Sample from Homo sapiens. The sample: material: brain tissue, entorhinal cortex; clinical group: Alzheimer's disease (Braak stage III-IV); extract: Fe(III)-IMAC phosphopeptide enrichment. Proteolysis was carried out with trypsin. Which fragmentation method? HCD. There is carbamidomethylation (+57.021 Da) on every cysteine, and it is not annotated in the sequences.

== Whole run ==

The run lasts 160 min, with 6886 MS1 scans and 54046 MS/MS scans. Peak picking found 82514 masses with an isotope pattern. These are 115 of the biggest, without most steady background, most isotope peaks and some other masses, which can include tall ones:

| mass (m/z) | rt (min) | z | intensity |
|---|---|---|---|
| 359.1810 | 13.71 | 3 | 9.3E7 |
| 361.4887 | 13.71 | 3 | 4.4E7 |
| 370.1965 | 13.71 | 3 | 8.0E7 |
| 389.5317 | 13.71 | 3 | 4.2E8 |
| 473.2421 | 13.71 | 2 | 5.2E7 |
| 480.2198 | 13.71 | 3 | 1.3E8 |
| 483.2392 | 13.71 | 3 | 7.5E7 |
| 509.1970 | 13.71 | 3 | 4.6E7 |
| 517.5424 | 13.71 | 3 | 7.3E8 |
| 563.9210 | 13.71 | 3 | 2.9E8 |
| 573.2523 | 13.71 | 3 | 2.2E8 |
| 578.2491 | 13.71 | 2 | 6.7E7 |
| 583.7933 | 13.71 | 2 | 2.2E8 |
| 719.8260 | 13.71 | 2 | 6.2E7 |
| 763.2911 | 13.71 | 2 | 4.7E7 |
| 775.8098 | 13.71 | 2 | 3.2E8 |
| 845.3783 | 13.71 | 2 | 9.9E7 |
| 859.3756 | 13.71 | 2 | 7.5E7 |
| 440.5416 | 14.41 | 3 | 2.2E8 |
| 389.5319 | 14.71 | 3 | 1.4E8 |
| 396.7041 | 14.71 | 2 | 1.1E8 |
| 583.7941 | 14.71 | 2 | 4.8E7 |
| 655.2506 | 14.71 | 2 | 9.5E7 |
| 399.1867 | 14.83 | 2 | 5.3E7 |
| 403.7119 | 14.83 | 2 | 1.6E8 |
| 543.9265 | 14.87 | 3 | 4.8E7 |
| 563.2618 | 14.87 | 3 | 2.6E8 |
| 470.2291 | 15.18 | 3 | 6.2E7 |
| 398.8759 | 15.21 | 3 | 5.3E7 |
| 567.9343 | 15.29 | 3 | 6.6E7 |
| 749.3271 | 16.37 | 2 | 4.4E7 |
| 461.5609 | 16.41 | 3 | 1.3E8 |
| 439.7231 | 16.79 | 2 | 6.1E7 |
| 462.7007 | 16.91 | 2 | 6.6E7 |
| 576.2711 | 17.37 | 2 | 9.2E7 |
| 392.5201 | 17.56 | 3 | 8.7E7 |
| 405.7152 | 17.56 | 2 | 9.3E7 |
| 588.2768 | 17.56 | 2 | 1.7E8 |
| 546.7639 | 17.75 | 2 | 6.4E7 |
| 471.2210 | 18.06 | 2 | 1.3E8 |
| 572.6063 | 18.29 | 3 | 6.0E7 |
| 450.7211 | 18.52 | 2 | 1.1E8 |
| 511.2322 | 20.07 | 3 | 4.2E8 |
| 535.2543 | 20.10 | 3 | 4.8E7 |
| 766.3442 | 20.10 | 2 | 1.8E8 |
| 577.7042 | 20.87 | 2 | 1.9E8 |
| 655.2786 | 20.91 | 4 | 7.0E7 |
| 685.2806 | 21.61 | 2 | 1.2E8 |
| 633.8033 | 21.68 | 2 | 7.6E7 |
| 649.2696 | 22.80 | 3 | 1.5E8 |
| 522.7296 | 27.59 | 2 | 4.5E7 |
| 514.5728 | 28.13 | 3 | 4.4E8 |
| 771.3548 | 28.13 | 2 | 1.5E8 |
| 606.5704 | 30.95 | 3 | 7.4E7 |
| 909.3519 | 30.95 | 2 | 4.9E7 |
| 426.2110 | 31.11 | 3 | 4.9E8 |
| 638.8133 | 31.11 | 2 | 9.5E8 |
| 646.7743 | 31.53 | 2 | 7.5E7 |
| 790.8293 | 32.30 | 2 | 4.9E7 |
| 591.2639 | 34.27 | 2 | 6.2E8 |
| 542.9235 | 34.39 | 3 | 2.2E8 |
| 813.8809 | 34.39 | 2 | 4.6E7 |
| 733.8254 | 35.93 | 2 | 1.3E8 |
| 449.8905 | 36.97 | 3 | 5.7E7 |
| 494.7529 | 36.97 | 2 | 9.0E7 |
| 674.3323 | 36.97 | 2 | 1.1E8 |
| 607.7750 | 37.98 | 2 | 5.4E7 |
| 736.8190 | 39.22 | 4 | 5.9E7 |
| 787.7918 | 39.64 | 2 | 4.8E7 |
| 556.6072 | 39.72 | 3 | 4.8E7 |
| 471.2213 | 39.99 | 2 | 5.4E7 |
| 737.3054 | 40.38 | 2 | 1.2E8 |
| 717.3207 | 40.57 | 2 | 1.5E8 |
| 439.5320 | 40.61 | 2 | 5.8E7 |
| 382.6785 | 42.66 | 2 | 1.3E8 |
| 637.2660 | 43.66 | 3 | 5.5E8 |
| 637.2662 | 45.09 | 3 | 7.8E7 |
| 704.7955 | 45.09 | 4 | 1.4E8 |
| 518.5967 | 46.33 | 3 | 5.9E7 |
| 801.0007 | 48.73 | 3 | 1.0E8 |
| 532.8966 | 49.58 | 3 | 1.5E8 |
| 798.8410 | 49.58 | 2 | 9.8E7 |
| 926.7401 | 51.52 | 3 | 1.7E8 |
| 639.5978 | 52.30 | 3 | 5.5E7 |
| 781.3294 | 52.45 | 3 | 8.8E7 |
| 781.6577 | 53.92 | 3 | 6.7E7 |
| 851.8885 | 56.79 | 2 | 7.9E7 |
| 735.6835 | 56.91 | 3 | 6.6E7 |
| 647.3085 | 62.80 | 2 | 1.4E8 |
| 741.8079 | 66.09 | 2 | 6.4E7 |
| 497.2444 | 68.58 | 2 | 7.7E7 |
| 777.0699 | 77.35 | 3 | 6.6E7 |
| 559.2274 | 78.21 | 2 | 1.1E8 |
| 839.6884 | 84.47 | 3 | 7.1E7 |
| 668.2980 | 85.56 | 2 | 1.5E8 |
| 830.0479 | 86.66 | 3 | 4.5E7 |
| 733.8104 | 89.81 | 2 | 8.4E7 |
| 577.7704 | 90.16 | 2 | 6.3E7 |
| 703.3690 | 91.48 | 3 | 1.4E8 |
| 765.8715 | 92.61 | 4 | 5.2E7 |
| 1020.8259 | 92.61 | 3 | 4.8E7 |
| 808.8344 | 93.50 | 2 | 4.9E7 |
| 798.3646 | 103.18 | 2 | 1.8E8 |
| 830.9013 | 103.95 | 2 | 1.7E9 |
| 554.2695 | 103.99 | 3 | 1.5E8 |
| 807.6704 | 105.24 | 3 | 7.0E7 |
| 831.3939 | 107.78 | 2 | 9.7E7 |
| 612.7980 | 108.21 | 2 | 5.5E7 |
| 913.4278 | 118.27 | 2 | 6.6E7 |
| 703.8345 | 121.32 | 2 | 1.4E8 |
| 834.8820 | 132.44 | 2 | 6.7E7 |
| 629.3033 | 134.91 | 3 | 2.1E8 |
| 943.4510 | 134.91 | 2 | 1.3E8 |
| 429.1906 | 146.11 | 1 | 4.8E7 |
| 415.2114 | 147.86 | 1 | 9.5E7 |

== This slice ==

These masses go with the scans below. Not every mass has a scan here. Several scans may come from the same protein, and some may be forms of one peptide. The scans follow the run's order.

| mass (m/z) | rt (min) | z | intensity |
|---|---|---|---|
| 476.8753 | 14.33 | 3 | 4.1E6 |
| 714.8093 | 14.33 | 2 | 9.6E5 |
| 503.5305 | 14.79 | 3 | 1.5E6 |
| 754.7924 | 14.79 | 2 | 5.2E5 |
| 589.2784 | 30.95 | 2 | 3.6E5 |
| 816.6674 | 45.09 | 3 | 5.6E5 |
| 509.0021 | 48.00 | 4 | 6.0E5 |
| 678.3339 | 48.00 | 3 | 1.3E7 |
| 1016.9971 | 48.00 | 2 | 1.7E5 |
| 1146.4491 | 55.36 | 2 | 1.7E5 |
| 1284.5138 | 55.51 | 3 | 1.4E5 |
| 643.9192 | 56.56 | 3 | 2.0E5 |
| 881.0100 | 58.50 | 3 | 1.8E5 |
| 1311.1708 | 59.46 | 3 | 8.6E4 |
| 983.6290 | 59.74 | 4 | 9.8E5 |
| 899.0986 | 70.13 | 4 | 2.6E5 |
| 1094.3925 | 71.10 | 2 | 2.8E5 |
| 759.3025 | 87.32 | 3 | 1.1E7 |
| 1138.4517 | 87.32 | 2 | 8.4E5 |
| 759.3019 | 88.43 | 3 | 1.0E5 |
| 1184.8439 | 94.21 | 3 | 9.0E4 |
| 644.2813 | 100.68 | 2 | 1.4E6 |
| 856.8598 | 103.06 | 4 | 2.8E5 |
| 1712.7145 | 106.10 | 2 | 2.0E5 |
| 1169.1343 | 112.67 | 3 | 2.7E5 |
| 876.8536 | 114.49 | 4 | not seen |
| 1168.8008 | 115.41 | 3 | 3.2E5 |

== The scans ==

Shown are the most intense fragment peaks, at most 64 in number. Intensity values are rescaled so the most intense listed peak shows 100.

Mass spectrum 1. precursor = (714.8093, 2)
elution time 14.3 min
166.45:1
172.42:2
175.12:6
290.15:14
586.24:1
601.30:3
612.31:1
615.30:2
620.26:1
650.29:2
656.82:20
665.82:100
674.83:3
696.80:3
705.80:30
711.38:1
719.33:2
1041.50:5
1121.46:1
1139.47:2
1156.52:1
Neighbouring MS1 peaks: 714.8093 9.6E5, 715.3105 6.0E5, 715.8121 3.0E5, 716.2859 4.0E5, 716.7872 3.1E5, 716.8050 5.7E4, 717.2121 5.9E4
Candidate sequences:
* EKRES[Phospho]VASGDDR - very high
Protein: Microtubule-associated protein 1B (MAP1B, P46821)
Assignments: {"175.12": "y1+", "290.15": "y2+", "620.26": "y6+", "719.33": "y7+", "586.24": "y10++", "650.29": "y11++", "1139.47": "b10+", "601.30": "y11-H3PO4++", "612.31": "b5-H3PO4+", "711.38": "b6-H3PO4+", "1041.50": "b10-H3PO4+", "1121.46": "b10-H2O+", "1156.52": "b11-H3PO4+", "665.82": "precursor-H3PO4++", "705.80": "precursor-H2O++"}

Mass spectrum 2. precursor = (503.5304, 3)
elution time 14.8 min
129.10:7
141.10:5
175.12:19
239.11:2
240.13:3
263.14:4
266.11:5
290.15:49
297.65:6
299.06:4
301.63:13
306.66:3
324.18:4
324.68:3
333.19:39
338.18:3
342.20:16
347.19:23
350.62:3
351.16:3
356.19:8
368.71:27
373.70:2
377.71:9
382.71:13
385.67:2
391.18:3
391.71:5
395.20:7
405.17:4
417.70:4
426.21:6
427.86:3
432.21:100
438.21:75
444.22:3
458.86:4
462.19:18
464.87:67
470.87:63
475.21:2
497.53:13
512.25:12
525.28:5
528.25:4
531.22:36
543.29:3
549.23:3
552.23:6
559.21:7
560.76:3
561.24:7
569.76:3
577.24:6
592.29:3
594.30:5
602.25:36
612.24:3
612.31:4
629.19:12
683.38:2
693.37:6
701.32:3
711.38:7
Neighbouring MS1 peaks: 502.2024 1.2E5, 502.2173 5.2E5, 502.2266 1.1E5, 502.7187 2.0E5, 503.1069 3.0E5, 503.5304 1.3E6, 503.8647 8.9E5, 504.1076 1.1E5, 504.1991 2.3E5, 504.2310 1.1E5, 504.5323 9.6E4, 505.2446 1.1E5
Candidate sequences:
* EKRES[Phospho]VAS[Phospho]GDDR - very high
Protein: Microtubule-associated protein 1B (MAP1B, P46821)
Assignments: {"175.12": "y1+", "290.15": "y2+", "405.17": "y3+", "462.19": "y4+", "629.19": "y5+", "350.62": "y6++", "543.29": "b4+", "531.22": "y5-H3PO4+", "266.11": "y5-H3PO4++", "602.25": "y6-H3PO4+", "301.63": "y6-H3PO4++", "701.32": "y7-H3PO4+", "351.16": "y7-H3PO4++", "577.24": "y10-H3PO4++", "240.13": "b2-H2O+", "525.28": "b4-H2O+", "263.14": "b4-H2O++", "612.31": "b5-H3PO4+", "306.66": "b5-H3PO4++", "711.38": "b6-H3PO4+", "356.19": "b6-H3PO4++", "391.71": "b7-H3PO4++", "475.21": "b8-H3PO4++", "561.24": "b10-H3PO4++", "470.87": "precursor-H3PO4+++", "497.53": "precursor-H2O+++"}

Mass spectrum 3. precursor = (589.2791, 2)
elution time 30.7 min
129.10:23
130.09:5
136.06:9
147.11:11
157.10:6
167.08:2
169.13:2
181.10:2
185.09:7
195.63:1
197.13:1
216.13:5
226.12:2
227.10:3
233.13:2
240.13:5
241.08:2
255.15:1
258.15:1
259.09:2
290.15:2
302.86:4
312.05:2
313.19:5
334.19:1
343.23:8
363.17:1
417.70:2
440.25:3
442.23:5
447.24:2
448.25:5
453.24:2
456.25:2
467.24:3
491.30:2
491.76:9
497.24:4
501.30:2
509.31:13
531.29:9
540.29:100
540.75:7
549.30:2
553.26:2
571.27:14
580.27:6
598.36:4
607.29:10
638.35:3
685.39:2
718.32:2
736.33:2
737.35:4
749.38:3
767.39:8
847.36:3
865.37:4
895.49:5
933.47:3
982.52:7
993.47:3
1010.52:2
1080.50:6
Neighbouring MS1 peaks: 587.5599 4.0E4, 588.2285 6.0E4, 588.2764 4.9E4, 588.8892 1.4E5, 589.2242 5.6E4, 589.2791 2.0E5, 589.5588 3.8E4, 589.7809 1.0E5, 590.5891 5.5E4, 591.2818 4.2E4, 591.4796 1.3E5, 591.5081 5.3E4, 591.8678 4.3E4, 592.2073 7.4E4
Candidate sequences:
* PSKEEPS[Phospho]PVK - very high
Protein: Microtubule-associated protein 1B (MAP1B, P46821)
Assignments: {"147.11": "y1+", "343.23": "y3+", "607.29": "y5+", "736.33": "y6+", "865.37": "y7+", "993.47": "y8+", "497.24": "y8++", "1080.50": "y9+", "540.75": "y9++", "185.09": "b2+", "313.19": "b3+", "442.23": "b4+", "571.27": "b5+", "129.10": "y1-H2O+", "130.09": "y1-NH3+", "509.31": "y5-H3PO4+", "638.35": "y6-H3PO4+", "718.32": "y6-H2O+", "767.39": "y7-H3PO4+", "847.36": "y7-H2O+", "895.49": "y8-H3PO4+", "448.25": "y8-H3PO4++", "982.52": "y9-H3PO4+", "491.76": "y9-H3PO4++", "167.08": "b2-H2O+", "553.26": "b5-H2O+", "737.35": "b7-H3PO4+", "417.70": "b8-H3PO4++", "933.47": "b9-H3PO4+", "467.24": "b9-H3PO4++", "157.10": "a2+", "540.29": "precursor-H3PO4++", "580.27": "precursor-H2O++", "169.13": "internal-PV-CO", "197.13": "internal-PV", "216.13": "internal-SK", "227.10": "internal-EP", "240.13": "internal-KE-H2O", "241.08": "internal-EE-H2O", "258.15": "internal-KE", "259.09": "internal-EE"}

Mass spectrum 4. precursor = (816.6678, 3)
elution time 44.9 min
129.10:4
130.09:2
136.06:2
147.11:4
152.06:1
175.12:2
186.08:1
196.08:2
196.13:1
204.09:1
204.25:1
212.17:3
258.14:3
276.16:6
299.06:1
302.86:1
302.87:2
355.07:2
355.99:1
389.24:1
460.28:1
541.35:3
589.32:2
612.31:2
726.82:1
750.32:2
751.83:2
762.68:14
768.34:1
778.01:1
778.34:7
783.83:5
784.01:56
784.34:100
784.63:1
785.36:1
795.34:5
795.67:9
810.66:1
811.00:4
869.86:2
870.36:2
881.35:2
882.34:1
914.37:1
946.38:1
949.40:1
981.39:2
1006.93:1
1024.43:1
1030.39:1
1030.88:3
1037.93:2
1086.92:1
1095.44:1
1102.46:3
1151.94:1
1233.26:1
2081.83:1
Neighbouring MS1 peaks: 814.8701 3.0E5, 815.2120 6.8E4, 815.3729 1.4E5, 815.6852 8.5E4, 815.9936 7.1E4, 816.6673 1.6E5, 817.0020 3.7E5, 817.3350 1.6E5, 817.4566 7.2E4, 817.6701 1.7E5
Candidate sequences:
* RESVAS[Phospho]GDDRAEEDM[Oxidation]DEAIEK - low
* RES[Phospho]VASGDDRAEEDM[Oxidation]DEAIEK - low
The doubt is over which residue is modified.
Protein: Microtubule-associated protein 1B (MAP1B, P46821)
Assignments under the best match: {"147.11": "y1+", "276.16": "y2+", "389.24": "y3+", "460.28": "y4+", "589.32": "y5+", "1095.44": "y9+", "783.83": "y13++", "869.86": "y15++", "882.34": "b8+", "1030.39": "b18++", "1086.92": "b19++", "129.10": "y1-H2O+", "130.09": "y1-NH3+", "258.14": "y2-H2O+", "751.83": "y13-CH4SO++", "612.31": "b6-H3PO4+", "750.32": "b14-H3PO4++", "881.35": "b16-H3PO4++", "981.39": "b18-H3PO4++", "1037.93": "b19-H3PO4++", "1102.46": "b20-H3PO4++", "784.01": "precursor-H3PO4+++", "795.34": "precursor-CH4SO+++", "810.66": "precursor-H2O+++", "811.00": "precursor-NH3+++", "784.34": "precursor-H3PO4+++ iso1", "795.67": "precursor-CH4SO+++ iso1", "870.36": "y15++ iso1", "1030.88": "b18++ iso1"}

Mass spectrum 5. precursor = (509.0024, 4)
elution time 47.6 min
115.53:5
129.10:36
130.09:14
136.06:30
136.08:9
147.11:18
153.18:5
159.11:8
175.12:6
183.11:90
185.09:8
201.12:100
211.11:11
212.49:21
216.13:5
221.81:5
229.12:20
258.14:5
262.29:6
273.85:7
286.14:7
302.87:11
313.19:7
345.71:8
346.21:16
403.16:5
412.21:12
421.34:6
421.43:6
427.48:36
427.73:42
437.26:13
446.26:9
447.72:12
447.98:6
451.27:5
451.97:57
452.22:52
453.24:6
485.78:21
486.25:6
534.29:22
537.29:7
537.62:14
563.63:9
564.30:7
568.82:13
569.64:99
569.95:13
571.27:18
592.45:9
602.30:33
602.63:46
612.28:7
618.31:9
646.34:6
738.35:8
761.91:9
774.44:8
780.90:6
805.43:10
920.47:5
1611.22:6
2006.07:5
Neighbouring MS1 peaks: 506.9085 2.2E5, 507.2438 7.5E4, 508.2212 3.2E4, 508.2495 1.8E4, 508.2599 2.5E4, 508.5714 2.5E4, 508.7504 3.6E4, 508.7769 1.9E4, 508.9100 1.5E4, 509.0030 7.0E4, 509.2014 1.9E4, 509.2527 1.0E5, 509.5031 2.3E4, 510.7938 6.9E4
Candidate sequences:
* EVPSKEEPS[Phospho]PVKAEVAEK - very high
Protein: Microtubule-associated protein 1B (MAP1B, P46821)
Assignments: {"147.11": "y1+", "446.26": "y4+", "646.34": "y6+", "774.44": "y7+", "437.26": "y8++", "485.78": "y9++", "412.21": "y11+++", "569.95": "y15+++", "602.30": "y16+++", "451.97": "y16++++", "229.12": "b2+", "129.10": "y1-H2O+", "130.09": "y1-NH3+", "258.14": "y2-H2O+", "568.82": "y11-H3PO4++", "761.91": "y14-H3PO4++", "805.43": "y15-H3PO4++", "211.11": "b2-H2O+", "201.12": "a2+", "313.19": "internal-PSK", "571.27": "internal-PSKEE", "452.22": "y16++++ iso1", "602.63": "y16+++ iso1"}

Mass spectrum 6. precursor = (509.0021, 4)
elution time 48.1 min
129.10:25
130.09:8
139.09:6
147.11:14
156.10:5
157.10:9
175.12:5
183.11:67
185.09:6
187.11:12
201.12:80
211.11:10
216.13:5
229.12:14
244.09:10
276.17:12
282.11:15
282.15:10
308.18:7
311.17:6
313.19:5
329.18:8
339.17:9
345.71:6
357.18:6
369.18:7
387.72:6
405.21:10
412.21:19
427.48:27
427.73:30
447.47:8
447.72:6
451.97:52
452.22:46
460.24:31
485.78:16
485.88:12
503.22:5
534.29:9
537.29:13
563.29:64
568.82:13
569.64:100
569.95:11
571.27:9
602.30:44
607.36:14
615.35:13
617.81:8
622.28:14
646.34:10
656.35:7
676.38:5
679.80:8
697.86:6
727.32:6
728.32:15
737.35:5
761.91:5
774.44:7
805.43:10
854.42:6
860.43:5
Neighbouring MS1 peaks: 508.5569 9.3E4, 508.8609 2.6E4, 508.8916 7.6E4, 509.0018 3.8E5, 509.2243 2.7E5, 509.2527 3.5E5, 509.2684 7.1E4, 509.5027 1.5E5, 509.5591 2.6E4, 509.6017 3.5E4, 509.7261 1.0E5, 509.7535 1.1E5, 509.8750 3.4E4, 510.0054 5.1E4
Same precursor as scan 5. Recurring here: scan 5's y1+, y6+, y7+, y9++, y11+++, y15+++, y16+++ and y16++++.
Candidate sequences:
* EVPSKEEPS[Phospho]PVKAEVAEK - very high
Protein: Microtubule-associated protein 1B (MAP1B, P46821)
Assignments: {"147.11": "y1+", "646.34": "y6+", "774.44": "y7+", "387.72": "y7++", "485.78": "y9++", "617.81": "y11++", "412.21": "y11+++", "854.42": "y15++", "569.95": "y15+++", "602.30": "y16+++", "451.97": "y16++++", "229.12": "b2+", "129.10": "y1-H2O+", "130.09": "y1-NH3+", "329.18": "y3-H2O+", "568.82": "y11-H3PO4++", "697.86": "y13-H3PO4++", "761.91": "y14-H3PO4++", "805.43": "y15-H3PO4++", "211.11": "b2-H2O+", "201.12": "a2+", "313.19": "internal-PSK", "571.27": "internal-PSKEE", "452.22": "y16++++ iso1"}

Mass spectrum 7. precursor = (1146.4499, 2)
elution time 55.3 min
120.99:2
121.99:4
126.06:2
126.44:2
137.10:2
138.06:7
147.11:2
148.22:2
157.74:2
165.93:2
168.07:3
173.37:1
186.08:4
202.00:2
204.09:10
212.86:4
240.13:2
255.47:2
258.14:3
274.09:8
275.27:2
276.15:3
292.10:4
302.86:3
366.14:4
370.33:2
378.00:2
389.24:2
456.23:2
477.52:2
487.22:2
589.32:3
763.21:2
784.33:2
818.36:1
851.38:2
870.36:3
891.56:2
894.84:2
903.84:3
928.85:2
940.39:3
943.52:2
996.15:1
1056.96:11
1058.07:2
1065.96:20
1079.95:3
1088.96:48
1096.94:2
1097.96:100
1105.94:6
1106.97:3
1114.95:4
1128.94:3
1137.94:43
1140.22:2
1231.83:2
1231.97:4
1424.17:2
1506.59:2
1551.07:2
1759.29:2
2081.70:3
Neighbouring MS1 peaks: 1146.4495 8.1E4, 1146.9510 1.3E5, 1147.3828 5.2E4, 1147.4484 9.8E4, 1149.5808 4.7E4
Candidate sequences:
* ES[Phospho]VASGDDRAEEDM[Oxidation]DEAIEK - low
* ESVAS[Phospho]GDDRAEEDM[Oxidation]DEAIEK - very low
The doubt is over which residue is modified.
Protein: Microtubule-associated protein 1B (MAP1B, P46821)
Assignments under the best match: {"147.11": "y1+", "276.15": "y2+", "389.24": "y3+", "589.32": "y5+", "851.38": "y7+", "258.14": "y2-H2O+"}

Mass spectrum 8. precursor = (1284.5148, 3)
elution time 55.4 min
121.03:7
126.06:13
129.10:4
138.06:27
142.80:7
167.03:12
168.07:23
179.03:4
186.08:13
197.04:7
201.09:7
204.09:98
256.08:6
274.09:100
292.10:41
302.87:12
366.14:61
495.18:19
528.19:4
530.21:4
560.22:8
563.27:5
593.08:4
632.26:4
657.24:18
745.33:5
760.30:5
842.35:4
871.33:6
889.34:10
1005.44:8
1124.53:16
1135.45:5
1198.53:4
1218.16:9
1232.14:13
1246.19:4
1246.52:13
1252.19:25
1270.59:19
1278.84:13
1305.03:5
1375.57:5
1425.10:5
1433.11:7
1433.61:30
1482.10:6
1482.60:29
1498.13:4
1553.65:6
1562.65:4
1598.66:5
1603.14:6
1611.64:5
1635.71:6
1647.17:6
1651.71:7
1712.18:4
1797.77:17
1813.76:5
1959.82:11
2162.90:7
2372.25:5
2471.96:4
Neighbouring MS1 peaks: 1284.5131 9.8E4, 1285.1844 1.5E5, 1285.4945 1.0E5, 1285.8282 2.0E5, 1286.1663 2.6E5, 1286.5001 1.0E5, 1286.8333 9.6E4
Candidate sequences:
* AETEEAEEPEEDGEEHVCVSASKHS[Phospho]PTEDEESAK - low
* AETEEAEEPEEDGEEHVCVSAS[Phospho]KHSPTEDEESAK - very low
The doubt is over which residue is modified.
Protein: Microtubule-associated protein 1B (MAP1B, P46821), if the peptide is right
Assignments under the best match: {"563.27": "y5+", "1005.44": "y9+", "1482.10": "y26++", "201.09": "b2+", "560.22": "b5+", "760.30": "b7+", "889.34": "b8+", "129.10": "y1-H2O+", "1433.11": "y26-H3PO4++", "871.33": "b8-H2O+", "1278.84": "precursor-NH3+++"}

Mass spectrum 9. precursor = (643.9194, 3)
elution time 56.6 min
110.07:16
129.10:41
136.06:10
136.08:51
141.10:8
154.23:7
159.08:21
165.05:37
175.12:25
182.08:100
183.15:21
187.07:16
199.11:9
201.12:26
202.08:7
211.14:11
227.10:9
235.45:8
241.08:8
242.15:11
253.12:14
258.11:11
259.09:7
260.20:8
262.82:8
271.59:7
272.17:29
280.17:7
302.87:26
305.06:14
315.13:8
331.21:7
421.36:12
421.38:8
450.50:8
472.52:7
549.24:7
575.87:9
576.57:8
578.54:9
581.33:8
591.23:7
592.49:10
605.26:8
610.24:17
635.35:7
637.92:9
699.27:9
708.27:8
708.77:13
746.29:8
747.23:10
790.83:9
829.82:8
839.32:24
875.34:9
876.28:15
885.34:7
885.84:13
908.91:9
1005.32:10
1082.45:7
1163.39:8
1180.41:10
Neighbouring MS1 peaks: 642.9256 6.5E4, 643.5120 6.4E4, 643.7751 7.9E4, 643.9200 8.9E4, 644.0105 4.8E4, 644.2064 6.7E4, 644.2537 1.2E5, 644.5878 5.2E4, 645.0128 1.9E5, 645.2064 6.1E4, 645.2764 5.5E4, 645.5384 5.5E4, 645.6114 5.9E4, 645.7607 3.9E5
Candidate sequences:
* HS[Phospho]PTEDEESAKAEADAY - very high
Protein: Microtubule-associated protein 1B (MAP1B, P46821)
Assignments: {"182.08": "y1+", "253.12": "y2+", "305.06": "b2+", "747.23": "b6+", "876.28": "b7+", "1005.32": "b8+", "1163.39": "b10+", "746.29": "b13++", "839.32": "b15++", "258.11": "internal-ADA", "110.07": "immonium H", "136.08": "immonium Y"}

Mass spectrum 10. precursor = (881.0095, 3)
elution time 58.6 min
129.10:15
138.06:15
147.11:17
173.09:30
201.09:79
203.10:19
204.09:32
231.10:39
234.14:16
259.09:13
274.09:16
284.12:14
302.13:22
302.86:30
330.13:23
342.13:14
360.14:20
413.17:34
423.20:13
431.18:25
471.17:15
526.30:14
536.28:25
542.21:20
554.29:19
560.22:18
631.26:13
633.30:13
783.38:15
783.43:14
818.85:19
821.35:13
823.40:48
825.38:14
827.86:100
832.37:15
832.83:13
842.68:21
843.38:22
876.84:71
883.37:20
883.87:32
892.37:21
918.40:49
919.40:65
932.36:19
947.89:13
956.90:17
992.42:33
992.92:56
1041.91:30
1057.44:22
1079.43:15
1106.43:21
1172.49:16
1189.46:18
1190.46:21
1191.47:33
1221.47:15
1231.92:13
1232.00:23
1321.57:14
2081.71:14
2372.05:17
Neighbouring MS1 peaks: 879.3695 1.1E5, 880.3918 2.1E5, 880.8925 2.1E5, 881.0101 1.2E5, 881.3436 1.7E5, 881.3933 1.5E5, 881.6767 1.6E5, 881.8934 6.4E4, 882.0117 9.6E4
Candidate sequences:
* AETEEAEEPEEDGEEHVCVS[Phospho]ASK - high
Protein: Microtubule-associated protein 1B (MAP1B, P46821)
Assignments: {"147.11": "y1+", "234.14": "y2+", "876.84": "y15++", "201.09": "b2+", "302.13": "b3+", "431.18": "b4+", "560.22": "b5+", "631.26": "b6+", "129.10": "y1-H2O+", "633.30": "y6-H3PO4+", "1079.43": "y9-NH3+", "827.86": "y15-H3PO4++", "892.37": "y16-H3PO4++", "932.36": "y16-H2O++", "956.90": "y17-H3PO4++", "992.42": "y18-H3PO4++", "284.12": "b3-H2O+", "413.17": "b4-H2O+", "542.21": "b5-H2O+", "173.09": "a2+", "330.13": "internal-EEA", "342.13": "internal-ETE-H2O", "360.14": "internal-ETE", "471.17": "internal-PEED", "992.92": "y18-H3PO4++ iso1"}

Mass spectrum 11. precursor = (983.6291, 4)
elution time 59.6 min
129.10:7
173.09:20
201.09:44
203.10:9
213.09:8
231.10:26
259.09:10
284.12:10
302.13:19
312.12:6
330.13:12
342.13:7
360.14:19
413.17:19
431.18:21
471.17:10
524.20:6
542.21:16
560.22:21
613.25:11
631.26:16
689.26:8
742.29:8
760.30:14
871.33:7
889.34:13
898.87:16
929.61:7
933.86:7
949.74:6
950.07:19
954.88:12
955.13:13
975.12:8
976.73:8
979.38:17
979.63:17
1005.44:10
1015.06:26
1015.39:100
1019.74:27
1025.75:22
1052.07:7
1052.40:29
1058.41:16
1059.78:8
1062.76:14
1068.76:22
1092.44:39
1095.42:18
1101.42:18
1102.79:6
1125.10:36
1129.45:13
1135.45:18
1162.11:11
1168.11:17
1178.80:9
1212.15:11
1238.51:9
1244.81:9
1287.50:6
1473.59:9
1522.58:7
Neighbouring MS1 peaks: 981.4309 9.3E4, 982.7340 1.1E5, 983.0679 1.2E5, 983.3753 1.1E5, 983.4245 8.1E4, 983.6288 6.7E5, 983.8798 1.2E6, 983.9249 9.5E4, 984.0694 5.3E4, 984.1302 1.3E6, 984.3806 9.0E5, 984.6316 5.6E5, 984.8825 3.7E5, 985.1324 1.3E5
Candidate sequences:
* AETEEAEEPEEDGEEHVCVSAS[Phospho]KHS[Phospho]PTEDEESAK - low
* AETEEAEEPEEDGEEHVCVS[Phospho]ASKHS[Phospho]PTEDEESAK - very low
* AETEEAEEPEEDGEEHVCVS[Phospho]AS[Phospho]KHSPTEDEESAK - very low
The doubt is over which residue is modified.
Protein: Microtubule-associated protein 1B (MAP1B, P46821), if the peptide is right
Assignments under the best match: {"1005.44": "y9+", "1129.45": "y19++", "1015.06": "y26+++", "1287.50": "y33+++", "201.09": "b2+", "302.13": "b3+", "431.18": "b4+", "560.22": "b5+", "631.26": "b6+", "760.30": "b7+", "889.34": "b8+", "129.10": "y1-H2O+", "1052.40": "y18-NH3++", "284.12": "b3-H2O+", "413.17": "b4-H2O+", "542.21": "b5-H2O+", "613.25": "b6-H2O+", "742.29": "b7-H2O+", "871.33": "b8-H2O+", "173.09": "a2+", "979.38": "precursor-NH3++++", "312.12": "internal-EEA-H2O", "330.13": "internal-EEA", "342.13": "internal-ETE-H2O", "360.14": "internal-ETE", "471.17": "internal-PEED", "979.63": "precursor-NH3++++ iso1"}

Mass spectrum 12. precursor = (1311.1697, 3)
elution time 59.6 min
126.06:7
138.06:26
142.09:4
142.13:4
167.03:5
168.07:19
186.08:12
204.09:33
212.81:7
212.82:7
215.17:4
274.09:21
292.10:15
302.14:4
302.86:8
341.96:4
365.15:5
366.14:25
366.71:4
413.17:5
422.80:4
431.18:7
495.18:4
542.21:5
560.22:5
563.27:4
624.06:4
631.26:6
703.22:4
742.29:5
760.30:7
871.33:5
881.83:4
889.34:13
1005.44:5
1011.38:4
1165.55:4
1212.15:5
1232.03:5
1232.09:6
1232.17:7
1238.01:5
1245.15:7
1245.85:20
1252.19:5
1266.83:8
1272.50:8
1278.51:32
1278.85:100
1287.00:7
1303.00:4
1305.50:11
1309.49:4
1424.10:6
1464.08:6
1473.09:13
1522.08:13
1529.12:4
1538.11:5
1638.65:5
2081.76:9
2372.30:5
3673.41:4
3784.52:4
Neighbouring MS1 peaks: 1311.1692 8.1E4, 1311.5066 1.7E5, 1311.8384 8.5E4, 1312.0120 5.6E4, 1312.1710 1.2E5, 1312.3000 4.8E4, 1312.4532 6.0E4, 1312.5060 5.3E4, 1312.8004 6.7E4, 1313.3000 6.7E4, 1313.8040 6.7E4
Candidate sequences:
* AETEEAEEPEEDGEEHVCVS[Phospho]ASKHS[Phospho]PTEDEESAK - low
* AETEEAEEPEEDGEEHVCVSAS[Phospho]KHS[Phospho]PTEDEESAK - low
The doubt is over which residue is modified.
Protein: Microtubule-associated protein 1B (MAP1B, P46821)
Assignments under the best match: {"563.27": "y5+", "1005.44": "y9+", "1309.49": "y11+", "881.83": "y15++", "1011.38": "y17++", "1287.00": "y22++", "1522.08": "y26++", "302.14": "b3+", "431.18": "b4+", "560.22": "b5+", "631.26": "b6+", "760.30": "b7+", "889.34": "b8+", "1238.01": "y22-H3PO4++", "1473.09": "y26-H3PO4++", "413.17": "b4-H2O+", "542.21": "b5-H2O+", "742.29": "b7-H2O+", "871.33": "b8-H2O+", "1303.00": "b23-H2O++", "1278.51": "precursor-H3PO4+++", "1305.50": "precursor-NH3+++", "1278.85": "precursor-H3PO4+++ iso1"}

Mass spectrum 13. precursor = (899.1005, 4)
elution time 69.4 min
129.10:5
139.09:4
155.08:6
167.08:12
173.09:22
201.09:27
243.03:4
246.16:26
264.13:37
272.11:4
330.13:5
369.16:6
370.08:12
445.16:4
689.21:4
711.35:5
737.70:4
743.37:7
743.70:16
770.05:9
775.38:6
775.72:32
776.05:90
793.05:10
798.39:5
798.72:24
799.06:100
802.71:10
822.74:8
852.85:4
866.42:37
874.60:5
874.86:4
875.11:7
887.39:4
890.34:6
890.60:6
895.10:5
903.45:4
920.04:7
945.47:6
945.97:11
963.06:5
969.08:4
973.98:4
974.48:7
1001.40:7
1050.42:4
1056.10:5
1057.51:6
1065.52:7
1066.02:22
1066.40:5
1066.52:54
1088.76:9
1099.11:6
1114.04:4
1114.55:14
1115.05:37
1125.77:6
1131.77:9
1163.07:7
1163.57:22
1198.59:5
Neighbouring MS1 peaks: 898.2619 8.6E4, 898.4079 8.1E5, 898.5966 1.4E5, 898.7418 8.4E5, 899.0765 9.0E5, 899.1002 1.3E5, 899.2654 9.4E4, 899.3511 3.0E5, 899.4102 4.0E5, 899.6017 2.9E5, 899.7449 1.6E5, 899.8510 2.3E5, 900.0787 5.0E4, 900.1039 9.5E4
Candidate sequences:
* AEEDM[Oxidation]DEAIEKGEAEQS[Phospho]EEEADEEDKAEDAR - high
Protein: Microtubule-associated protein 1B (MAP1B, P46821)
Assignments: {"246.16": "y2+", "920.04": "y24+++", "963.06": "y25+++", "1001.40": "y26+++", "1050.42": "y27+++", "1088.76": "y28+++", "1131.77": "y29+++", "201.09": "b2+", "330.13": "b3+", "445.16": "b4+", "852.85": "y15-H3PO4++", "689.21": "b6-H2O+", "173.09": "a2+", "874.60": "precursor-H3PO4++++", "874.86": "precursor-H3PO4++++ iso1", "875.11": "precursor-H3PO4++++ iso2"}

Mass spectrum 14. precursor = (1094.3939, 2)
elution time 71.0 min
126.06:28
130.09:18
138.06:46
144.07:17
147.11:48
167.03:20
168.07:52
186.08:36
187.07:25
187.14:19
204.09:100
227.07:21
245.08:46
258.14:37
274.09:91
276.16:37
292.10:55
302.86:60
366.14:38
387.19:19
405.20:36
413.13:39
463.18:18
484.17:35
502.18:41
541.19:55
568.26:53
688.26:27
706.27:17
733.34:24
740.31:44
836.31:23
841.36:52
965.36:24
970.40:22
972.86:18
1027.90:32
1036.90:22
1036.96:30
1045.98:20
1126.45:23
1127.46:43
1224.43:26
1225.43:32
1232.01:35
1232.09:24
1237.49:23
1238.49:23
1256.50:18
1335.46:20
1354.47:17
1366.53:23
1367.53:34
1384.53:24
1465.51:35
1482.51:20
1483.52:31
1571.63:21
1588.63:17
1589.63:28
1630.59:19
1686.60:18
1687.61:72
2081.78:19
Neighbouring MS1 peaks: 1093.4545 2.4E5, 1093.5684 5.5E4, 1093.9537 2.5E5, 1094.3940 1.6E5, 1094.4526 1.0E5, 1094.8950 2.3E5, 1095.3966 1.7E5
Candidate sequences:
* EDEGAGFEES[Phospho]SETGDYEEK - moderate
* EDEGAGFEESS[Phospho]ETGDYEEK - very low
The doubt is over which residue is modified.
Protein: Microtubule-associated protein 1B (MAP1B, P46821)
Assignments under the best match: {"147.11": "y1+", "276.16": "y2+", "405.20": "y3+", "568.26": "y4+", "740.31": "y6+", "841.36": "y7+", "970.40": "y8+", "1224.43": "y10+", "1482.51": "y12+", "1686.60": "y14+", "245.08": "b2+", "502.18": "b5+", "706.27": "b7+", "130.09": "y1-NH3+", "258.14": "y2-H2O+", "387.19": "y3-H2O+", "1126.45": "y10-H3PO4+", "1335.46": "y11-H2O+", "1384.53": "y12-H3PO4+", "1588.63": "y14-H3PO4+", "227.07": "b2-H2O+", "413.13": "b4-H2O+", "484.17": "b5-H2O+", "541.19": "b6-H2O+", "688.26": "b7-H2O+", "463.18": "internal-GFEE", "1225.43": "y10+ iso1", "1483.52": "y12+ iso1", "1589.63": "y14-H3PO4+ iso1"}

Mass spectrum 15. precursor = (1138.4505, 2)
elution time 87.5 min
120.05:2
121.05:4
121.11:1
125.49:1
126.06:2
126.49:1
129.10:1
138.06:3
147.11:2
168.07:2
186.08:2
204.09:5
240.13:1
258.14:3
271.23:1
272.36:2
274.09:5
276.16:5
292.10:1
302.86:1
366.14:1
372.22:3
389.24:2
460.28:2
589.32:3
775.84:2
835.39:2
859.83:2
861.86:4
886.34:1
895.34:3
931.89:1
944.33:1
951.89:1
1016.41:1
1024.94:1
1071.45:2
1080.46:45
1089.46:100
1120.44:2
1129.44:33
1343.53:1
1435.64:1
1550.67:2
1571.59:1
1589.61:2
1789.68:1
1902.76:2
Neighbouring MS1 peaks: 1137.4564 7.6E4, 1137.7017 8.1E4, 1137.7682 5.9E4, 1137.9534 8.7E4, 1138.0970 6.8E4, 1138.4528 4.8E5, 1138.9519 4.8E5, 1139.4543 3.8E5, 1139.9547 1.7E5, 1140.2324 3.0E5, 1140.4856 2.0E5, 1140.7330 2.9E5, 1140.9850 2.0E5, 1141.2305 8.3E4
Candidate sequences:
* ESVAS[Phospho]GDDRAEEDMDEAIEK - high
* ES[Phospho]VASGDDRAEEDMDEAIEK - very low
The doubt is over which residue is modified.
Protein: Microtubule-associated protein 1B (MAP1B, P46821)
Assignments under the best match: {"147.11": "y1+", "276.16": "y2+", "389.24": "y3+", "460.28": "y4+", "589.32": "y5+", "835.39": "y7+", "1435.64": "y12+", "1550.67": "y13+", "775.84": "y13++", "861.86": "y15++", "944.33": "b17++", "129.10": "y1-H2O+", "258.14": "y2-H2O+", "931.89": "y17-H3PO4++", "1024.94": "y19-H3PO4++", "1343.53": "b13-H3PO4+", "1589.61": "b15-H3PO4+", "859.83": "b16-H3PO4++", "1789.68": "b17-H3PO4+", "895.34": "b17-H3PO4++", "1902.76": "b18-H3PO4+", "951.89": "b18-H3PO4++", "1016.41": "b19-H3PO4++", "1089.46": "precursor-H3PO4++", "1129.44": "precursor-H2O++"}

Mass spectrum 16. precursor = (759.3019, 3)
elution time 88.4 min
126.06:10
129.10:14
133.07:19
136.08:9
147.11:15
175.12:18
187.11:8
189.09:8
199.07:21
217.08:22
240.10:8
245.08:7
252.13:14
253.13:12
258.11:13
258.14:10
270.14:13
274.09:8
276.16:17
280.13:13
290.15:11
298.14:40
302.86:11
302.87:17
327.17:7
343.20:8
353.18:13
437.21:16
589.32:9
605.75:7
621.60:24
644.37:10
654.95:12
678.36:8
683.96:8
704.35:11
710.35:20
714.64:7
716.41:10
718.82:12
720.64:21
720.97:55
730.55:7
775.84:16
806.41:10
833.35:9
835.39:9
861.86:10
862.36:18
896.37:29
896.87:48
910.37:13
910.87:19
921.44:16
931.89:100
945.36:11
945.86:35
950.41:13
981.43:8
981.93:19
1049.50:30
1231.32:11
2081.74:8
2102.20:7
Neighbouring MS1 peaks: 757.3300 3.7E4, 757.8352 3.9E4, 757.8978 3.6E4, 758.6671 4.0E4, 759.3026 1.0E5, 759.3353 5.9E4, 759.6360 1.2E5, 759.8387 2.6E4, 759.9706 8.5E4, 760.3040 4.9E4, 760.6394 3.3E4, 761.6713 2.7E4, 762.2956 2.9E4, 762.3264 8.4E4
The same neutral mass as scan 15, at another charge. Recurring here: that scan's y1+, y2+, y5+, y7+, y13++ and y15++.
Candidate sequences:
* ESVAS[Phospho]GDDRAEEDMDEAIEK - very high
Protein: Microtubule-associated protein 1B (MAP1B, P46821)
Assignments: {"147.11": "y1+", "276.16": "y2+", "589.32": "y5+", "704.35": "y6+", "835.39": "y7+", "950.41": "y8+", "775.84": "y13++", "833.35": "y14++", "861.86": "y15++", "945.36": "y16++", "217.08": "b2+", "129.10": "y1-H2O+", "258.14": "y2-H2O+", "896.37": "y16-H3PO4++", "931.89": "y17-H3PO4++", "981.43": "y18-H3PO4++", "199.07": "b2-H2O+", "298.14": "b3-H2O+", "189.09": "a2+", "862.36": "y15++ iso1", "896.87": "y16-H3PO4++ iso1"}

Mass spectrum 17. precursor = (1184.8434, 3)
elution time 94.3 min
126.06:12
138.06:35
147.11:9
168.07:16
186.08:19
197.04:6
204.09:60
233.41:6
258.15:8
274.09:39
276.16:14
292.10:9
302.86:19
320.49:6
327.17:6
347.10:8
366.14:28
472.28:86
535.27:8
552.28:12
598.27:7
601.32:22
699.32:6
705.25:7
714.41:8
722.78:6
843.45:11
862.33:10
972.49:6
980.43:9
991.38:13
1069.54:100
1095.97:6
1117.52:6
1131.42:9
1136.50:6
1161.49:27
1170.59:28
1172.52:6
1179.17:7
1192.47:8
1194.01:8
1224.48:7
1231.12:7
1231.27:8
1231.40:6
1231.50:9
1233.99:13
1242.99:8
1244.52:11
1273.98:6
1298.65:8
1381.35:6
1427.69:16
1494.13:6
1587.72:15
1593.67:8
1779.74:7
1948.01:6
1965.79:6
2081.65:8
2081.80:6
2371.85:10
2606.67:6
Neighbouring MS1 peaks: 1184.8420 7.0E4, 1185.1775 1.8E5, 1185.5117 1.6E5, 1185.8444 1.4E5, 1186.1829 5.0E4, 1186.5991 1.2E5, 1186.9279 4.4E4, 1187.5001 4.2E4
Candidate sequences:
* KGPAES[Phospho]PDEGITTTEGEGECEQTPEELEPVEK - very high
Protein: Microtubule-associated protein 1B (MAP1B, P46821)
Assignments: {"147.11": "y1+", "276.16": "y2+", "472.28": "y4+", "601.32": "y5+", "714.41": "y6+", "843.45": "y7+", "972.49": "y8+", "1069.54": "y9+", "535.27": "y9++", "1170.59": "y10+", "1298.65": "y11+", "1427.69": "y12+", "1587.72": "y13+", "980.43": "y17++", "862.33": "b8+", "991.38": "b9+", "1161.49": "b11+", "1593.67": "b15+", "1779.74": "b17+", "1965.79": "b19+", "258.15": "y2-H2O+", "552.28": "b6-H3PO4+", "1244.52": "b12-H2O+", "1233.99": "b23-NH3++", "1179.17": "precursor-NH3+++", "327.17": "internal-QTP", "347.10": "internal-GEC", "598.27": "internal-PEELE"}

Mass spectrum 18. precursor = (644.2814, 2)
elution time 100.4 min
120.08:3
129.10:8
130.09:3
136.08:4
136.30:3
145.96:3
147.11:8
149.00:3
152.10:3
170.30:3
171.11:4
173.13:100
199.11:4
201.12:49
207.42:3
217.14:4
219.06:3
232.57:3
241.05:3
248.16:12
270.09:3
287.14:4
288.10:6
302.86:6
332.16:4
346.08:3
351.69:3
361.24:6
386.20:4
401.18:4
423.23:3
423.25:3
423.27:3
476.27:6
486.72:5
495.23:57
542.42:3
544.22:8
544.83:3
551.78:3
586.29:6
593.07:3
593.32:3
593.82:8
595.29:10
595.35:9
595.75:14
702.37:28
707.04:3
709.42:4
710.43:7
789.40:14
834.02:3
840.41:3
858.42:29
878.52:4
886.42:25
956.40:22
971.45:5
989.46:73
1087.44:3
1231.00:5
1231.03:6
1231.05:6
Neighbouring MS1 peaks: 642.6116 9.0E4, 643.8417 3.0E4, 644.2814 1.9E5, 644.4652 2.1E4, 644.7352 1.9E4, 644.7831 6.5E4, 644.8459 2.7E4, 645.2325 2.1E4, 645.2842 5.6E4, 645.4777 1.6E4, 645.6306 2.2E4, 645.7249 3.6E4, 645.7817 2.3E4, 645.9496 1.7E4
Candidate sequences:
* SLMS[Phospho]SPEDLTK - high
Protein: Microtubule-associated protein 1B (MAP1B, P46821)
Assignments: {"147.11": "y1+", "248.16": "y2+", "361.24": "y3+", "476.27": "y4+", "702.37": "y6+", "351.69": "y6++", "789.40": "y7+", "956.40": "y8+", "1087.44": "y9+", "544.22": "y9++", "201.12": "b2+", "332.16": "b3+", "129.10": "y1-H2O+", "130.09": "y1-NH3+", "386.20": "y7-H2O++", "858.42": "y8-H3PO4+", "989.46": "y9-H3PO4+", "495.23": "y9-H3PO4++", "551.78": "y10-H3PO4++", "401.18": "b4-H3PO4+", "173.13": "a2+", "595.29": "precursor-H3PO4++"}

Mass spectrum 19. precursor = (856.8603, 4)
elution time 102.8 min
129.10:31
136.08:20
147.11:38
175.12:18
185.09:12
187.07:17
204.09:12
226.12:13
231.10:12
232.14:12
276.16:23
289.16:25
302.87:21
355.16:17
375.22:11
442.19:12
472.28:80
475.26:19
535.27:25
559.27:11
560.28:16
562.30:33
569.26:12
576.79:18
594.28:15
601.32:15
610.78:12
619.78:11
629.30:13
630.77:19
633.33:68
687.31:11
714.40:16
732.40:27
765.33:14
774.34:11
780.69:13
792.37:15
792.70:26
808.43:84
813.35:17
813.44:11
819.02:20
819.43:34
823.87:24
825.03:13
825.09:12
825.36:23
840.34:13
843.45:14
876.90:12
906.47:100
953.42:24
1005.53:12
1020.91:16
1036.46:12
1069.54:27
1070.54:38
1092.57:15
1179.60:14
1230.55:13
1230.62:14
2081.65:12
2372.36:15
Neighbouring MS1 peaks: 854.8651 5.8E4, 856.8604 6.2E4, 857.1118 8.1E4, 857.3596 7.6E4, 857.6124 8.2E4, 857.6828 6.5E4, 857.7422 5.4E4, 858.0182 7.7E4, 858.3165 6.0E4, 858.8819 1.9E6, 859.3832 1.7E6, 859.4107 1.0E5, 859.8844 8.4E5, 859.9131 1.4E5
Compared with scan 17, the neutral mass is about 128.10 Da lighter. Recurring here: that scan's y1+, y2+, y4+, y5+, y6+, y7+, y9+ and y9++.
Candidate sequences:
* GPAESPDEGITTTEGEGECEQT[Phospho]PEELEPVEK - low
* GPAESPDEGITT[Phospho]TEGEGECEQTPEELEPVEK - very low
* GPAESPDEGIT[Phospho]TTEGEGECEQTPEELEPVEK - very low
* GPAESPDEGITTT[Phospho]EGEGECEQTPEELEPVEK - very low
The doubt is over which residue is modified.
Protein: Microtubule-associated protein 1B (MAP1B, P46821)
Assignments under the best match: {"147.11": "y1+", "276.16": "y2+", "375.22": "y3+", "472.28": "y4+", "601.32": "y5+", "714.40": "y6+", "843.45": "y7+", "1069.54": "y9+", "535.27": "y9++", "226.12": "b3+", "355.16": "b4+", "442.19": "b5+", "840.34": "b9+", "953.42": "b10+", "129.10": "y1-H2O+", "576.79": "y10-H3PO4++", "1036.46": "b11-H2O+"}

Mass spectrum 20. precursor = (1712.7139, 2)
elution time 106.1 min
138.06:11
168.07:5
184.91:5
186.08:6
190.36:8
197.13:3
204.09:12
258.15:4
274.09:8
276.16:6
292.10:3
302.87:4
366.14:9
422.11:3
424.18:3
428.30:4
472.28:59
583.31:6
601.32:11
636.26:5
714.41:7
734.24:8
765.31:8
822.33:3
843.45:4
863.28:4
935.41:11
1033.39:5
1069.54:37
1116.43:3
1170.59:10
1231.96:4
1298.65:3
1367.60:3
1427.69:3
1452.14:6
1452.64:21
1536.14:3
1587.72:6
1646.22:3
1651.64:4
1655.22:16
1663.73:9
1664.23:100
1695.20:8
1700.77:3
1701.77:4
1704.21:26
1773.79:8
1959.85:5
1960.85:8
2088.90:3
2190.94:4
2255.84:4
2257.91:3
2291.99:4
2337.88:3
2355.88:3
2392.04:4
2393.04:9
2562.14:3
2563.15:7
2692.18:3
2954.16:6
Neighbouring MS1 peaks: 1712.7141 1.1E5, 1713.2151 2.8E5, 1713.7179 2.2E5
Compared with scan 17, this peptide measures about 128.10 Da lighter. The peaks in common include that scan's y5+, y6+, y7+, y9+, y10+, y11+, y12+ and y13+. Moved by the same mass: that scan's b8+ to 734.24 (b7+ here), b9+ to 863.28 (b8+ here), b11+ to 1033.39 (b10+ here), b17+ to 1651.64 (b16+ here).
Candidate sequences:
* GPAES[Phospho]PDEGITTTEGEGECEQTPEELEPVEK - very high
Protein: Microtubule-associated protein 1B (MAP1B, P46821)
Assignments: {"276.16": "y2+", "472.28": "y4+", "601.32": "y5+", "714.41": "y6+", "843.45": "y7+", "1069.54": "y9+", "1170.59": "y10+", "1298.65": "y11+", "1427.69": "y12+", "1587.72": "y13+", "1773.79": "y15+", "1959.85": "y17+", "2088.90": "y18+", "2392.04": "y21+", "2562.14": "y23+", "1452.14": "y26++", "734.24": "b7+", "863.28": "b8+", "1033.39": "b10+", "1651.64": "b16+", "2355.88": "b22+", "258.15": "y2-H2O+", "583.31": "y5-H2O+", "424.18": "b5-H3PO4+", "636.26": "b7-H3PO4+", "765.31": "b8-H3PO4+", "822.33": "b9-H3PO4+", "935.41": "b10-H3PO4+", "1116.43": "b11-H2O+", "1367.60": "b14-H3PO4+", "2257.91": "b22-H3PO4+", "2337.88": "b22-H2O+", "1663.73": "precursor-H3PO4++", "1704.21": "precursor-NH3++", "197.13": "internal-PV", "1452.64": "y26++ iso1", "1960.85": "y17+ iso1", "2393.04": "y21+ iso1", "2563.15": "y23+ iso1"}

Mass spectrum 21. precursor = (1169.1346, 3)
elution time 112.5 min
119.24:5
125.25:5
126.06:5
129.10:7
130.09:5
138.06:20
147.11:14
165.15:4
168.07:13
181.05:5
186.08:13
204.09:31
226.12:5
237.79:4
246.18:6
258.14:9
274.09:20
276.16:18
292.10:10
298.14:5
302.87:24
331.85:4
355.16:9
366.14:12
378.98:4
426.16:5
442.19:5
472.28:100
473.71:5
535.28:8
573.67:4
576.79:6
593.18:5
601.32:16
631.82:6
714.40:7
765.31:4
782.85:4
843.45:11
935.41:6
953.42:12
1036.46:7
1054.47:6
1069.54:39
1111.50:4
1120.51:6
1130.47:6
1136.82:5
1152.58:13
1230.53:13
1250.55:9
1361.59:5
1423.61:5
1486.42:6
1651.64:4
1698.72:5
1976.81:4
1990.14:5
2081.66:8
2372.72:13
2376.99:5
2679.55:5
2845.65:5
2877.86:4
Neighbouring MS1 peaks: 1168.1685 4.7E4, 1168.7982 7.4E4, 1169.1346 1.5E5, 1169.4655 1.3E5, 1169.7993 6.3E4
Candidate sequences:
* GPAESPDEGITTT[Phospho]EGEGECEQT[Phospho]PEELEPVEK via the M+1 peak - low
* GPAESPDEGITT[Phospho]TEGEGECEQT[Phospho]PEELEPVEK via the M+1 peak - very low
The doubt is over which residue is modified.
Protein: Microtubule-associated protein 1B (MAP1B, P46821)
Assignments under the best match: {"147.11": "y1+", "276.16": "y2+", "472.28": "y4+", "601.32": "y5+", "714.40": "y6+", "843.45": "y7+", "1069.54": "y9+", "535.28": "y9++", "1250.55": "y10+", "226.12": "b3+", "355.16": "b4+", "442.19": "b5+", "953.42": "b10+", "1054.47": "b11+", "1651.64": "b16+", "129.10": "y1-H2O+", "130.09": "y1-NH3+", "258.14": "y2-H2O+", "1152.58": "y10-H3PO4+", "576.79": "y10-H3PO4++", "1361.59": "y11-NH3+", "765.31": "b8-H2O+", "935.41": "b10-H2O+", "1036.46": "b11-H2O+", "298.14": "internal-PAE"}

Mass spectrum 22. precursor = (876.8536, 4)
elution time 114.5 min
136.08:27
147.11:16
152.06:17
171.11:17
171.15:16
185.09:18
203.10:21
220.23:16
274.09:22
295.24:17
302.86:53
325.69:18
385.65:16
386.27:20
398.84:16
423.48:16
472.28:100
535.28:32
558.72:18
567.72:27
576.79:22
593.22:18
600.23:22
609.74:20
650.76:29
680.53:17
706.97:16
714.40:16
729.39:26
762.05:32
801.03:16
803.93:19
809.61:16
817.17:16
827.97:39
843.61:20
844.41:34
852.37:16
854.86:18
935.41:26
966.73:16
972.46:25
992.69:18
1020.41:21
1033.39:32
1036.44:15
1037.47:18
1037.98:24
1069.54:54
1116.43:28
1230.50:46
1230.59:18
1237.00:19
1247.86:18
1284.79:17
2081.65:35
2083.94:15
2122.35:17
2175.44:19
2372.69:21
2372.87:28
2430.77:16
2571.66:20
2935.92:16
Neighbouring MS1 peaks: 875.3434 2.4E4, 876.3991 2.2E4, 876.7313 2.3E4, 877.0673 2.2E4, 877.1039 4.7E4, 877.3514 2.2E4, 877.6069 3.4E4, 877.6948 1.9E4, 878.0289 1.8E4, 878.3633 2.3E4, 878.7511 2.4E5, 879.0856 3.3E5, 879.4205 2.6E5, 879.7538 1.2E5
Compared with scan 20, the neutral mass is about 79.97 Da heavier. The peaks in common include scan 20's b10+, y4+, y6+ and y9+.
Candidate sequences:
* GPAES[Phospho]PDEGITTTEGEGECEQT[Phospho]PEELEPVEK - high
Protein: Microtubule-associated protein 1B (MAP1B, P46821)
Assignments: {"147.11": "y1+", "472.28": "y4+", "714.40": "y6+", "1069.54": "y9+", "535.28": "y9++", "1020.41": "y17++", "1033.39": "b10+", "576.79": "y10-H3PO4++", "935.41": "b10-H3PO4+", "1116.43": "b11-H2O+"}

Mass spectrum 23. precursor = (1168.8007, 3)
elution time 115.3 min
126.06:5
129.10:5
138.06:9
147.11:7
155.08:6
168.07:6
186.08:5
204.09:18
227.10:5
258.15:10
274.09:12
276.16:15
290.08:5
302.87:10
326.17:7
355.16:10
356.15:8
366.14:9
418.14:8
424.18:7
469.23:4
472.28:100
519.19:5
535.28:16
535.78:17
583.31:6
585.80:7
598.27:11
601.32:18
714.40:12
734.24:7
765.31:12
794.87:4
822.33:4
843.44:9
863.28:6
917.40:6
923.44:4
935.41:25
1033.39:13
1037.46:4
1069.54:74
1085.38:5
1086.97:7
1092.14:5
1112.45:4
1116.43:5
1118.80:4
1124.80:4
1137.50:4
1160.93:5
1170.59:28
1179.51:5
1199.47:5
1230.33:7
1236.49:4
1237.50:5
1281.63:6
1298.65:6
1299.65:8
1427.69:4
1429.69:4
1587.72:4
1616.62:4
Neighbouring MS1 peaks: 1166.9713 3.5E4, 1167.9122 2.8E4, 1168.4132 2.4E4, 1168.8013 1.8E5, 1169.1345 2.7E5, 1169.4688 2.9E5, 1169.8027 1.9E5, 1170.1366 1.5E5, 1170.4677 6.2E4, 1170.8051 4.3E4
Same neutral mass as scan 22, in a different charge state. A modification may sit on another residue here, which would move the fragments between the two sites. The peaks in common include scan 22's b10+, y1+, y4+, y6+, y9+ and y9++.
Candidate sequences:
* GPAES[Phospho]PDEGITTT[Phospho]EGEGECEQTPEELEPVEK - moderate
* GPAES[Phospho]PDEGIT[Phospho]TTEGEGECEQTPEELEPVEK - very low
* GPAES[Phospho]PDEGITT[Phospho]TEGEGECEQTPEELEPVEK - very low
The doubt is over which residue is modified.
Protein: Microtubule-associated protein 1B (MAP1B, P46821)
Assignments under the best match: {"147.11": "y1+", "276.16": "y2+", "472.28": "y4+", "601.32": "y5+", "714.40": "y6+", "843.44": "y7+", "1069.54": "y9+", "535.28": "y9++", "1170.59": "y10+", "585.80": "y10++", "1298.65": "y11+", "1427.69": "y12+", "1587.72": "y13+", "155.08": "b2+", "355.16": "b4+", "734.24": "b7+", "863.28": "b8+", "1033.39": "b10+", "129.10": "y1-H2O+", "258.15": "y2-H2O+", "583.31": "y5-H2O+", "1281.63": "y11-NH3+", "424.18": "b5-H3PO4+", "765.31": "b8-H3PO4+", "822.33": "b9-H3PO4+", "935.41": "b10-H3PO4+", "1116.43": "b11-H2O+", "1137.50": "b12-H3PO4+", "227.10": "internal-PE", "290.08": "internal-EC", "326.17": "internal-EPV", "356.15": "internal-PEE", "418.14": "internal-CEQ", "469.23": "internal-PEEL", "519.19": "internal-CEQT", "598.27": "internal-PEELE", "535.78": "y9++ iso1", "1299.65": "y11+ iso1"}

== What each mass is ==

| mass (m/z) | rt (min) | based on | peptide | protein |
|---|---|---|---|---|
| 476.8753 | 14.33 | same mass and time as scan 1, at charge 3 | EKRES[Phospho]VASGDDR | MAP1B |
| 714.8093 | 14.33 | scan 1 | EKRES[Phospho]VASGDDR | MAP1B |
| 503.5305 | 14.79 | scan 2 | EKRES[Phospho]VAS[Phospho]GDDR | MAP1B |
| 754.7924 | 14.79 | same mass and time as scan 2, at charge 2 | EKRES[Phospho]VAS[Phospho]GDDR | MAP1B |
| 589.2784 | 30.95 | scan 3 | PSKEEPS[Phospho]PVK | MAP1B |
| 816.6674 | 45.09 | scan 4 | RESVAS[Phospho]GDDRAEEDM[Oxidation]DEAIEK (site uncertain) | MAP1B |
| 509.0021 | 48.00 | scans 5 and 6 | EVPSKEEPS[Phospho]PVKAEVAEK | MAP1B |
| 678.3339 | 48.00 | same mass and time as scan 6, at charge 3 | EVPSKEEPS[Phospho]PVKAEVAEK | MAP1B |
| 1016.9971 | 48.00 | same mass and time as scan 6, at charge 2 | EVPSKEEPS[Phospho]PVKAEVAEK | MAP1B |
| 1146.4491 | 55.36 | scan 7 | ES[Phospho]VASGDDRAEEDM[Oxidation]DEAIEK (site uncertain) | MAP1B |
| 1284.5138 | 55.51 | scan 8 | AETEEAEEPEEDGEEHVCVSASKHS[Phospho]PTEDEESAK (only a guess) | MAP1B, if the peptide is right |
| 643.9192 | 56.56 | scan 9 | HS[Phospho]PTEDEESAKAEADAY | MAP1B |
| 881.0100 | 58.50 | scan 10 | AETEEAEEPEEDGEEHVCVS[Phospho]ASK | MAP1B |
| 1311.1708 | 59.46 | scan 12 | AETEEAEEPEEDGEEHVCVS[Phospho]ASKHS[Phospho]PTEDEESAK (site uncertain) | MAP1B |
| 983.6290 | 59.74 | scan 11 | AETEEAEEPEEDGEEHVCVSAS[Phospho]KHS[Phospho]PTEDEESAK (only a guess) | MAP1B, if the peptide is right |
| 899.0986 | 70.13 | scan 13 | AEEDM[Oxidation]DEAIEKGEAEQS[Phospho]EEEADEEDKAEDAR | MAP1B |
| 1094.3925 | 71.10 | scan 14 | EDEGAGFEES[Phospho]SETGDYEEK (site uncertain) | MAP1B |
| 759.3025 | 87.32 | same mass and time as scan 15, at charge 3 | ESVAS[Phospho]GDDRAEEDMDEAIEK (site uncertain) | MAP1B |
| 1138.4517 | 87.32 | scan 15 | ESVAS[Phospho]GDDRAEEDMDEAIEK (site uncertain) | MAP1B |
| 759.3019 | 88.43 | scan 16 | ESVAS[Phospho]GDDRAEEDMDEAIEK | MAP1B |
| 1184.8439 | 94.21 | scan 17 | KGPAES[Phospho]PDEGITTTEGEGECEQTPEELEPVEK | MAP1B |
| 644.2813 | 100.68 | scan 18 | SLMS[Phospho]SPEDLTK | MAP1B |
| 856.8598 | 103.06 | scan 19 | GPAESPDEGITTTEGEGECEQT[Phospho]PEELEPVEK (site uncertain) | MAP1B |
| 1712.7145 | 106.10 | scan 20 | GPAES[Phospho]PDEGITTTEGEGECEQTPEELEPVEK | MAP1B |
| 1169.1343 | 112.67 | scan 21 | GPAESPDEGITTT[Phospho]EGEGECEQT[Phospho]PEELEPVEK via the M+1 peak (site uncertain) | MAP1B |
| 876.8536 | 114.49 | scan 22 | GPAES[Phospho]PDEGITTTEGEGECEQT[Phospho]PEELEPVEK | MAP1B |
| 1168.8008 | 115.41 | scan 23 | GPAES[Phospho]PDEGITTT[Phospho]EGEGECEQTPEELEPVEK (site uncertain) | MAP1B |

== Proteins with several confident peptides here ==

- Scans 1, 2, 3, 4, 5, 6, 7, 9, 10, 12, 13, 14, 15, 16, 17, 18, 19, 20, 21, 22 and 23: 13 peptides of Microtubule-associated protein 1B (MAP1B, P46821). These scans cover residues 606-623, 828-838, 886-917, 927-985 and 988-1030 of its 2468 residues. Scans 8 and 11 may belong here too.